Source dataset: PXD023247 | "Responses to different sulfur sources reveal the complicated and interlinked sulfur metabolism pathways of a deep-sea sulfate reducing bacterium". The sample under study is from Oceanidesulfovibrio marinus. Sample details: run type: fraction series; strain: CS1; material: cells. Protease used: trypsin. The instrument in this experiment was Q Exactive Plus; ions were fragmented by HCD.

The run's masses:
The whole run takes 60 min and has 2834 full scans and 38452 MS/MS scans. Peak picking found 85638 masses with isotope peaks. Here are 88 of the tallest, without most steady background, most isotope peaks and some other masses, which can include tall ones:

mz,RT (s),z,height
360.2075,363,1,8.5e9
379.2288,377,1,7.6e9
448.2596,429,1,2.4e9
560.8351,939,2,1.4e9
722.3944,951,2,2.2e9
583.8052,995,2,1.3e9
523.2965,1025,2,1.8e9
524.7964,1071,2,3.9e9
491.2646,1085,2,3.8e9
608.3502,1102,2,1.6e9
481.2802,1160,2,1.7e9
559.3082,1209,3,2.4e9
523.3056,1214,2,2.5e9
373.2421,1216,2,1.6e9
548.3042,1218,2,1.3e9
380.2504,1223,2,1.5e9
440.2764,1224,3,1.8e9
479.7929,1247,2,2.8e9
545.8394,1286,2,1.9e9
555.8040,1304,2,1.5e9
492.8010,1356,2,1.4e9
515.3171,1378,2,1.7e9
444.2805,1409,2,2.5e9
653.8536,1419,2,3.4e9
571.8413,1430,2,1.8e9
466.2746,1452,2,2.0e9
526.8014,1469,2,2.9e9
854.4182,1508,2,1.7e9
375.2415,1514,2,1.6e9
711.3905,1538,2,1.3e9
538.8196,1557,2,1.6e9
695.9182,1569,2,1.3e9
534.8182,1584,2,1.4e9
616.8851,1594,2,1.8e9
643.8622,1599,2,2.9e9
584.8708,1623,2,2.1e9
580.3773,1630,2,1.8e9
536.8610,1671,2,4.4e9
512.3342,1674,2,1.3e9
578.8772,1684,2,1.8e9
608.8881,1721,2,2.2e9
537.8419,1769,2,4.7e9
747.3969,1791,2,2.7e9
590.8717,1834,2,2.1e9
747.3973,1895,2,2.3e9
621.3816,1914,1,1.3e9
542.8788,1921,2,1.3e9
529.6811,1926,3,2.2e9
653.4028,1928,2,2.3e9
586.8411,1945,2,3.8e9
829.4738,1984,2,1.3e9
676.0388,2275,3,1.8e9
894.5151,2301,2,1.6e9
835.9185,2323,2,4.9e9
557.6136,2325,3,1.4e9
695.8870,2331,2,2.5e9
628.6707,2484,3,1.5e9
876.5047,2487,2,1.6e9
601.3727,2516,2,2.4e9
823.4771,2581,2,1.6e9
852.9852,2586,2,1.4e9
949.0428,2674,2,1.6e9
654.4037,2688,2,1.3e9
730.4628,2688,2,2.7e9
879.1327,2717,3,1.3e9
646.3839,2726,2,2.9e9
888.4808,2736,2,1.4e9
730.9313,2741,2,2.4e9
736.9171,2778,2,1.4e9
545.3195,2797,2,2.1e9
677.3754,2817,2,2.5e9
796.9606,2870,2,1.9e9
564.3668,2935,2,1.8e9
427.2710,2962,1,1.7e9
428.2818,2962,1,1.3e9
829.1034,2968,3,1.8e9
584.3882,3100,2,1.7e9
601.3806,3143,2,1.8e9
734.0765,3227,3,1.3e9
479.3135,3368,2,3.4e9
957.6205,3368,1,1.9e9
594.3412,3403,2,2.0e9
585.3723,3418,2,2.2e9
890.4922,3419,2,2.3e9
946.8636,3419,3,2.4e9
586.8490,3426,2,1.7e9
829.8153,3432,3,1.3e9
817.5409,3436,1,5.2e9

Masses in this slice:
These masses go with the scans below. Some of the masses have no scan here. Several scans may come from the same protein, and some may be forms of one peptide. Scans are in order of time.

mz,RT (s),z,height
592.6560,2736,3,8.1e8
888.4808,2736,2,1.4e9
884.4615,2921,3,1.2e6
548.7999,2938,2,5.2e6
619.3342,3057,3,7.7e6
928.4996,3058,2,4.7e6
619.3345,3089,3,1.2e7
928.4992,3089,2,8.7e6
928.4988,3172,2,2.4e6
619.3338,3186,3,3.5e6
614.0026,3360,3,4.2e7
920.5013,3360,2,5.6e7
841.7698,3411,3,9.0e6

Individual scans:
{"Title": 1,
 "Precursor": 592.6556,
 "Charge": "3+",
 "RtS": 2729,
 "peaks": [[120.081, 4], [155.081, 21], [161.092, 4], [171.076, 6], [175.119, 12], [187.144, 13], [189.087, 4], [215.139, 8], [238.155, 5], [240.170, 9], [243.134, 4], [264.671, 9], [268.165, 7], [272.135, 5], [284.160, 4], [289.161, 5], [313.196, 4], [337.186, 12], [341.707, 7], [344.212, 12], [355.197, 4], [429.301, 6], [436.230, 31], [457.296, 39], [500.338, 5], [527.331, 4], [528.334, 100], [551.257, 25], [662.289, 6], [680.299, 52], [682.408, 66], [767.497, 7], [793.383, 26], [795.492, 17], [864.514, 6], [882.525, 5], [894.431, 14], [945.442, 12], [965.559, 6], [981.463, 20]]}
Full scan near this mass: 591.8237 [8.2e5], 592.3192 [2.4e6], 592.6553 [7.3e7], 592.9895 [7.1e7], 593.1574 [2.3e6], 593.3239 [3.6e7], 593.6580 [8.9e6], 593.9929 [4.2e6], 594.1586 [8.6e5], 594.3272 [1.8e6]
Top candidate: [TMT6plex]-NLAPGLSTLEDFNR
Confidence in the match: firm, 99%
Other possibilities: none found
Assignments:
528.33	b3
682.41	b5
680.30	y5
457.30	b2
436.23	y3
793.38	y6
551.26	y4
155.08	int PG
981.46	y8
795.49	b6
894.43	y7
187.14	int TL-CO
344.21	b1
175.12	y1
215.14	int TL
268.17	int PGL
767.50	a6
171.08	int ST-H2O
429.30	a2
965.56	b8-H2O
864.51	b7-H2O
662.29	y5-H2O
272.14	y2-NH3
289.16	y2
500.34	a3
882.53	b7
120.08	immonium F
355.20	int PGLS
189.09	int ST
161.09	int ST-CO
243.13	int LE

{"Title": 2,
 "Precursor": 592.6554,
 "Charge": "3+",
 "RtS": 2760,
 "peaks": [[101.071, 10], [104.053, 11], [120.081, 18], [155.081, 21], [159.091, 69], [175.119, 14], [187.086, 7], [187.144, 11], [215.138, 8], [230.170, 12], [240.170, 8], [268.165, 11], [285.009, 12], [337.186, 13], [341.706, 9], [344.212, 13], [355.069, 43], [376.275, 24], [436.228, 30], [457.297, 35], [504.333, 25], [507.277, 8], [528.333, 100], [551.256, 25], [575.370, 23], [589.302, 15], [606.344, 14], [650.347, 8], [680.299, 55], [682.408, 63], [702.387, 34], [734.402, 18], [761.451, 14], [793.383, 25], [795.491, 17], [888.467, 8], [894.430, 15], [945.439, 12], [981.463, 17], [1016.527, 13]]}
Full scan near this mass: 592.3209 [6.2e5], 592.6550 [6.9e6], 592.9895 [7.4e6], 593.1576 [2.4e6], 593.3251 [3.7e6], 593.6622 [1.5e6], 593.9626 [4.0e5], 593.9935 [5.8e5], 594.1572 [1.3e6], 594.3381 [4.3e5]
Same precursor as scan 1. Shared peaks include that scan's b6, y1, y3, y4, y5, y6, y7 and y8.
Top candidate: [TMT6plex]-NLAPGLSTLEDFNR
Confidence in the match: firm, 99%
Other possibilities: none found
Assignments:
528.33	b3
682.41	b5
680.30	y5
457.30	b2
436.23	y3
551.26	y4
793.38	y6
155.08	int PG
120.08	immonium F
981.46	y8
795.49	b6
894.43	y7
175.12	y1
344.21	b1
230.17	whole tag
187.14	int TL-CO
268.17	int PGL
215.14	int TL

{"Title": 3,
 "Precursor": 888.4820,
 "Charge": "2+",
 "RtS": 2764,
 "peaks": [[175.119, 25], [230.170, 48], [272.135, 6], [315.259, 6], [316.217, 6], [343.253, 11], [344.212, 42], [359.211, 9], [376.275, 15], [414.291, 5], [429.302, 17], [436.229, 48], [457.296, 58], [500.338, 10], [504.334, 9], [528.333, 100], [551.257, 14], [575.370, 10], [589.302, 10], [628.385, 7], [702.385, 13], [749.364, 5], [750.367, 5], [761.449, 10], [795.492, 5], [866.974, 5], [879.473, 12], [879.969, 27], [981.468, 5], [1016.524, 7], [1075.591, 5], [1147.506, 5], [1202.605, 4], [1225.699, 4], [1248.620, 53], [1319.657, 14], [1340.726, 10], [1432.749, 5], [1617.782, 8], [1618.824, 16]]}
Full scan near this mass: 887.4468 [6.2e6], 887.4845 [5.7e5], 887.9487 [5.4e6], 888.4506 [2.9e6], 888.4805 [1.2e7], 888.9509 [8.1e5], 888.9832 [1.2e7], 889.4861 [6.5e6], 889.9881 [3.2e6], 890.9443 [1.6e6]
The same neutral mass as scan 1, in a different charge state. Recurring here: scan 1's b1, b2, b3, b6, y1, y3, y4 and y8.
Top candidate: [TMT6plex]-NLAPGLSTLEDFNR
Confidence in the match: firm, 99%
Other possibilities: none found
Assignments:
528.33	b3
457.30	b2
1248.62	y11
436.23	y3
230.17	whole tag
344.21	b1
879.97	p-NH3^2
175.12	y1
429.30	a2
1319.66	y12
551.26	y4
879.47	p-H2O^2
1340.73	b11
500.34	a3
316.22	a1
272.14	y2-NH3
795.49	b6
1432.75	y13
981.47	y8
1225.70	b10

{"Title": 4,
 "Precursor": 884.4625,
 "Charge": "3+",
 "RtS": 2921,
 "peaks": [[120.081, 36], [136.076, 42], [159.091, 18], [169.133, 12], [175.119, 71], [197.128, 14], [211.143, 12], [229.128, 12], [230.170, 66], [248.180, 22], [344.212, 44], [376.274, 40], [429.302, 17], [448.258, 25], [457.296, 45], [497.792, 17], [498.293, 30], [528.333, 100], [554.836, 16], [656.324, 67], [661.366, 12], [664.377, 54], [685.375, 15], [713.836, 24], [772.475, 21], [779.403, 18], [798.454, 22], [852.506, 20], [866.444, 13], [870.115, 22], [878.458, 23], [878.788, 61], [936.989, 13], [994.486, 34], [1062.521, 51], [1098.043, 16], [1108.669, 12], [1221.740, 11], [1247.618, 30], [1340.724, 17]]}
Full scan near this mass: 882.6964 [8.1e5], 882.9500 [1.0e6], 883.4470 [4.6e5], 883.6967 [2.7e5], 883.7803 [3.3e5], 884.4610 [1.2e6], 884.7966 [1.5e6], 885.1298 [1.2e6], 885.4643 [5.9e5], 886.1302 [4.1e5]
Relative to scan 3, this peptide measures about 875.42 Da heavier. The peaks in common include that scan's b1, b2, b3, b11 and y1.
Top candidate: [TMT6plex]-NLAPGLSTLEDFNRDDFTVAAR
Confidence in the match: good, 90%
Other possibilities: none found
Assignments:
528.33	b3
175.12	y1
656.32	y11^2
230.17	whole tag
878.79	p-NH3^3
664.38	y6
1062.52	y19^2
457.30	b2
344.21	b1
120.08	immonium F
713.84	y12^2
878.46	p-H2O^3
779.40	y7
1340.72	b11
429.30	a2
1098.04	y20^2
936.99	b15^2
229.13	y2-NH3

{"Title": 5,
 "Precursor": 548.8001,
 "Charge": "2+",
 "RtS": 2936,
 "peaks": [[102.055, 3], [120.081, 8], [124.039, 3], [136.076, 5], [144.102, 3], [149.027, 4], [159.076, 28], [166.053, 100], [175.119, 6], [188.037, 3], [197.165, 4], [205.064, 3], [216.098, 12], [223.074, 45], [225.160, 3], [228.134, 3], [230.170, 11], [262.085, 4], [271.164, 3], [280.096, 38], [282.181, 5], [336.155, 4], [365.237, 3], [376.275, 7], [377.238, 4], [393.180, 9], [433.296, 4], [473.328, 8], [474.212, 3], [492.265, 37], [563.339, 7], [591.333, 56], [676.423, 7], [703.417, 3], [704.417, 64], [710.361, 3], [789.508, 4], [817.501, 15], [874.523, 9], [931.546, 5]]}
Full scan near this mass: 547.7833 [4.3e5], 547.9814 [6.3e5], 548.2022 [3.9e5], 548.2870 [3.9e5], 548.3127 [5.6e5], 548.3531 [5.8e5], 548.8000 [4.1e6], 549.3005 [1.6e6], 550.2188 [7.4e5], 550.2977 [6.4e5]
Top candidate: [TMT6plex]-FDVIIGGM[Oxidation]
Confidence in the match: firm, 99%
Other possibilities: none found
Assignments:
166.05	y1
704.42	b4
591.33	b3
223.07	y2
280.10	y3
492.27	b2
159.08	y2-CH4SO
817.50	b5
216.10	y3-CH4SO
230.17	whole tag
393.18	y4
874.52	b6
120.08	immonium F
676.42	a4
563.34	a3
931.55	b7
377.24	b1
262.09	y3-H2O
789.51	a5
205.06	y2-H2O
102.06	y1-CH4SO
228.13	int IGG

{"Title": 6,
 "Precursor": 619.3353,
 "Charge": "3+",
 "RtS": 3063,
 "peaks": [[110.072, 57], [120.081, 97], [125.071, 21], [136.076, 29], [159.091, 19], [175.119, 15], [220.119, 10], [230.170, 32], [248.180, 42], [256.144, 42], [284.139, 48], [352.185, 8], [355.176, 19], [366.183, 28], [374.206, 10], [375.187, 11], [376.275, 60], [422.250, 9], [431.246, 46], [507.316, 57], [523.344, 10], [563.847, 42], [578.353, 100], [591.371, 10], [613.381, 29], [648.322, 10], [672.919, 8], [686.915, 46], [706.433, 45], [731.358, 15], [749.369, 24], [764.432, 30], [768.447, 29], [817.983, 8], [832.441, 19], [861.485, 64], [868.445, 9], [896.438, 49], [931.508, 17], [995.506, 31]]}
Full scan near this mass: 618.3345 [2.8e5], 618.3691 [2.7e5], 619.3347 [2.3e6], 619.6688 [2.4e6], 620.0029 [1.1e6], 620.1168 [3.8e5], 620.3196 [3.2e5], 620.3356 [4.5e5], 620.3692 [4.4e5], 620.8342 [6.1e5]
Top candidate: [TMT6plex]-VGM[Oxidation]DTFVPWAMK[TMT6plex]
Confidence in the match: firm, 99%
Other possibilities: none found
Assignments:
578.35	y3
120.08	immonium F
861.49	y5
376.28	y1
507.32	y2
896.44	b6
284.14	int PW
431.25	y5^2
256.14	int PW-CO
230.17	whole tag
995.51	b7
764.43	y4
749.37	b5
159.09	immonium W
832.44	b6-CH4SO
355.18	int PWA
931.51	b7-CH4SO
731.36	b5-H2O
648.32	b4
374.21	y4-NH3^2
868.45	a6

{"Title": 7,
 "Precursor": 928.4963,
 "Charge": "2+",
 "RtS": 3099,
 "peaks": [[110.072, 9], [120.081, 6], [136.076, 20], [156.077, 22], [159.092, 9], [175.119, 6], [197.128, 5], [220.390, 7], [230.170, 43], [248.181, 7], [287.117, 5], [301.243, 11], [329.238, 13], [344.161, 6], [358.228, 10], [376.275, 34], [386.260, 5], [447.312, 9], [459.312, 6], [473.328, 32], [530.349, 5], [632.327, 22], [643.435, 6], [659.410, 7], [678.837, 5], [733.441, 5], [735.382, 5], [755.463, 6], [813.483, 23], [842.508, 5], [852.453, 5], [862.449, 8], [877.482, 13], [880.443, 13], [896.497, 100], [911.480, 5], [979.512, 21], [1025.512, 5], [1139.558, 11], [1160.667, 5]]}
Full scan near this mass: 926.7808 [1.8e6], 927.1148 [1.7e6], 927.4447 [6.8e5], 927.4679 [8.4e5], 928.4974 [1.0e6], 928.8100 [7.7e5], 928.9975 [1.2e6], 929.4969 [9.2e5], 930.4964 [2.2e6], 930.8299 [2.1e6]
Top candidate: [TMT6plex]-VGMDTFVPWAM[Oxidation]K[TMT6plex]
Confidence in the match: firm, 98%
Other possibilities: none found
Assignments:
896.50	p-CH4SO^2
230.17	whole tag
376.28	y1
813.48	y5-CH4SO
632.33	b4
979.51	b7
880.44	b6
877.48	y5
329.24	b1
301.24	a1
159.09	immonium W
459.31	y2-CH4SO
120.08	immonium F
386.26	b2
1160.67	y8-CH4SO
530.35	y3-CH4SO
852.45	a6

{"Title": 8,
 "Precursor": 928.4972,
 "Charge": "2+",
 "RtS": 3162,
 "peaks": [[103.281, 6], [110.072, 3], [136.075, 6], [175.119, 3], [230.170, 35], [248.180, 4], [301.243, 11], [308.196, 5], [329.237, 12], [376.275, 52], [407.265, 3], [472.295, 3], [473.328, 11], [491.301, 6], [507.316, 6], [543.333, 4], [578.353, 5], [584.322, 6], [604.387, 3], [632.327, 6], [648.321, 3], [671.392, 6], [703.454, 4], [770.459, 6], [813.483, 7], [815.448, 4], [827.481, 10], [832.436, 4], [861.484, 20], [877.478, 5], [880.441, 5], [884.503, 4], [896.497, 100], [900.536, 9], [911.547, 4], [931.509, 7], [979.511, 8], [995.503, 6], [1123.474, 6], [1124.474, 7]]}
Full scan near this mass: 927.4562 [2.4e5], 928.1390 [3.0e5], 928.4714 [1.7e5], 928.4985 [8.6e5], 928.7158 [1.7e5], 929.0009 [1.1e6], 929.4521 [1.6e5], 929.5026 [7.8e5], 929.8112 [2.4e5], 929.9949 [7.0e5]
The same neutral mass as scan 6, at another charge, but 2 min later. Recurring here: scan 6's b4, b7, y1, y2, y3 and y5.
Top candidate: [TMT6plex]-VGM[Oxidation]DTFVPWAMK[TMT6plex]
Confidence in the match: firm, 98%
Other possibilities: none found
Assignments:
896.50	p-CH4SO^2
376.28	y1
230.17	whole tag
861.48	y5
329.24	b1
301.24	a1
931.51	b7-CH4SO
584.32	b4-CH4SO
995.50	b7
507.32	y2
578.35	y3
832.44	b6-CH4SO
648.32	b4

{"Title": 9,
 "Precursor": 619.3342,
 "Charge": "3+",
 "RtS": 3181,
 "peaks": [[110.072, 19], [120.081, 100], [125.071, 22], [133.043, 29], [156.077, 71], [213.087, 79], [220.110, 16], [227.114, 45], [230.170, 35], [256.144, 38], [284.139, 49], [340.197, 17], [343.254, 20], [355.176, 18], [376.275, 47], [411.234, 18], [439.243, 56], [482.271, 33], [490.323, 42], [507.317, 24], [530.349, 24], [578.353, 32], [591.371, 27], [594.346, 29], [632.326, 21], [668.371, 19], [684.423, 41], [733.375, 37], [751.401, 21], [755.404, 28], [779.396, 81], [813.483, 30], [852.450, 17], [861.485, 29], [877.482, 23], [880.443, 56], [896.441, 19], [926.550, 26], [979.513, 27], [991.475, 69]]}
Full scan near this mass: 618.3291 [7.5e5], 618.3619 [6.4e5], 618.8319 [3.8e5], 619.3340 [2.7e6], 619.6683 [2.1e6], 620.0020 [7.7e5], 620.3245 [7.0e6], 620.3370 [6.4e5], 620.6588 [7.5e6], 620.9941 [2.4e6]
The same neutral mass as scan 7, at another charge. Shared peaks include that scan's b4, b6, b7, y1 and y5.
Top candidate: [TMT6plex]-VGMDTFVPWAM[Oxidation]K[TMT6plex]
Confidence in the match: good, 90%
Other possibilities: [TMT6plex]-VGMDTFVPW[Oxidation]AMK[TMT6plex], speculative, 5%
Assignments under the best match:
120.08	immonium F
880.44	b6
439.24	y5^2
376.28	y1
733.38	b5
230.17	whole tag
813.48	y5-CH4SO
594.35	y3
979.51	b7
530.35	y3-CH4SO
877.48	y5
632.33	b4
355.18	int PWA
852.45	a6

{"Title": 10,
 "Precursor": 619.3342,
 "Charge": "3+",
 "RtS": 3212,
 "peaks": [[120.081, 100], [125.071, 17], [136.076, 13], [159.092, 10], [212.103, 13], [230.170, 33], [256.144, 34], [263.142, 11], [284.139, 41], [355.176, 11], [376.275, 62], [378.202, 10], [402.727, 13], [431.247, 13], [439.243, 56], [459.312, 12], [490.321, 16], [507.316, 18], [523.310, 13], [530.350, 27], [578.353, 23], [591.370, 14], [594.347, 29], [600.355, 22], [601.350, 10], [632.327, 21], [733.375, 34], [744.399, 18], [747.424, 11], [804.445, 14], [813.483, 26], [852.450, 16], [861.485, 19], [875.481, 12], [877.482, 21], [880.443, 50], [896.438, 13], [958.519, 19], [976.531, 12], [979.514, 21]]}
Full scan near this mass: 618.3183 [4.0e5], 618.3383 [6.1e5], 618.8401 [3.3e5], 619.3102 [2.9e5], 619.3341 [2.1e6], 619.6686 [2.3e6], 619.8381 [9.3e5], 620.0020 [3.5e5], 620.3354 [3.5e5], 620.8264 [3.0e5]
The same precursor as scan 9. Recurring here: that scan's b4, b5, b6, b7, y1, y3, y5 and y5^2.
Top candidate: [TMT6plex]-VGMDTFVPWAM[Oxidation]K[TMT6plex]
Confidence in the match: firm, 99%
Other possibilities: none found
Assignments:
120.08	immonium F
376.28	y1
439.24	y5^2
880.44	b6
284.14	int PW
256.14	int PW-CO
733.38	b5
230.17	whole tag
594.35	y3
530.35	y3-CH4SO
813.48	y5-CH4SO
979.51	b7
632.33	b4
877.48	y5
852.45	a6
523.31	y2
459.31	y2-CH4SO
355.18	int PWA
159.09	immonium W

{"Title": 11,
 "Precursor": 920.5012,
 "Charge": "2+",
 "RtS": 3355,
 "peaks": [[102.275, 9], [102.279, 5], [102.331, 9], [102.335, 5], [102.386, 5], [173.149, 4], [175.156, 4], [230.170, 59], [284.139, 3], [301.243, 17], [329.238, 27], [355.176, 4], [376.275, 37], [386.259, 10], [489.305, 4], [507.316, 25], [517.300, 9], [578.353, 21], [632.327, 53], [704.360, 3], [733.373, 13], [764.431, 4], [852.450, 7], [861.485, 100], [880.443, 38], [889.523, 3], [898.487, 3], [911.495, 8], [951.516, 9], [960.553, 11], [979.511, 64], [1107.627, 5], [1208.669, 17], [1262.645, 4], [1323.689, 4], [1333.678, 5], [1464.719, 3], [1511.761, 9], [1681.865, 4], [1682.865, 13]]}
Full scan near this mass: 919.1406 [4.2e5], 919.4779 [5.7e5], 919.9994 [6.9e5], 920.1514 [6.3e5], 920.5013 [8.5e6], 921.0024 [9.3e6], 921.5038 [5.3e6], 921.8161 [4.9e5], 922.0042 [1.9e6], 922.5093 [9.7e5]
Compared with scan 7, this peptide measures about 15.99 Da lighter. Recurring here: scan 7's b1, b2, b4, b6, b7 and y1. Shifted by that mass: that scan's y5 to 861.49.
Top candidate: [TMT6plex]-VGMDTFVPWAMK[TMT6plex]
Confidence in the match: firm, 99%
Other possibilities: none found
Assignments:
861.49	y5
979.51	b7
230.17	whole tag
632.33	b4
880.44	b6
376.28	y1
329.24	b1
507.32	y2
578.35	y3
301.24	a1
1208.67	y8
733.37	b5
960.55	y6
386.26	b2
951.52	a7
1511.76	y11
517.30	b3
911.50	p-H2O^2
852.45	a6
1333.68	b10
1107.63	y7
1323.69	y9
355.18	int PWA
764.43	y4
489.31	a3
1262.65	b9
1464.72	b11
284.14	int PW

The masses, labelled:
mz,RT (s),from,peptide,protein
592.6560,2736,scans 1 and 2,[TMT6plex]-NLAPGLSTLEDFNR,Amino acid ABC transporter substrate-binding protein (A0A6P1ZCS0)
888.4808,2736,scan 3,[TMT6plex]-NLAPGLSTLEDFNR,Amino acid ABC transporter substrate-binding protein (A0A6P1ZCS0)
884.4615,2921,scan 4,[TMT6plex]-NLAPGLSTLEDFNRDDFTVAAR,Amino acid ABC transporter substrate-binding protein (A0A6P1ZCS0)
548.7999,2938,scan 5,[TMT6plex]-FDVIIGGM[Oxidation],Amino acid ABC transporter substrate-binding protein (A0A6P1ZCS0)
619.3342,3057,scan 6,[TMT6plex]-VGM[Oxidation]DTFVPWAMK[TMT6plex],Amino acid ABC transporter substrate-binding protein (A0A6P1ZCS0)
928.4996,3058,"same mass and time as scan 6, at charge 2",[TMT6plex]-VGM[Oxidation]DTFVPWAMK[TMT6plex],Amino acid ABC transporter substrate-binding protein (A0A6P1ZCS0)
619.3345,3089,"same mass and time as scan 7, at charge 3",[TMT6plex]-VGMDTFVPWAM[Oxidation]K[TMT6plex],Amino acid ABC transporter substrate-binding protein (A0A6P1ZCS0)
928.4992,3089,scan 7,[TMT6plex]-VGMDTFVPWAM[Oxidation]K[TMT6plex],Amino acid ABC transporter substrate-binding protein (A0A6P1ZCS0)
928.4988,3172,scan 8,[TMT6plex]-VGM[Oxidation]DTFVPWAMK[TMT6plex],Amino acid ABC transporter substrate-binding protein (A0A6P1ZCS0)
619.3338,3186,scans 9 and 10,[TMT6plex]-VGMDTFVPWAM[Oxidation]K[TMT6plex],Amino acid ABC transporter substrate-binding protein (A0A6P1ZCS0)
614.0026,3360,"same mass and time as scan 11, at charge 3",[TMT6plex]-VGMDTFVPWAMK[TMT6plex],Amino acid ABC transporter substrate-binding protein (A0A6P1ZCS0)
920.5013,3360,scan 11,[TMT6plex]-VGMDTFVPWAMK[TMT6plex],Amino acid ABC transporter substrate-binding protein (A0A6P1ZCS0)
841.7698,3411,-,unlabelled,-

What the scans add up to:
- Scans 1, 2, 3, 4, 5, 6, 7, 8, 9, 10 and 11: 4 peptides of Amino acid ABC transporter substrate-binding protein (DQK91_17565, A0A6P1ZCS0). These scans cover residues 50-61, 105-112 and 140-161 of its 277 residues.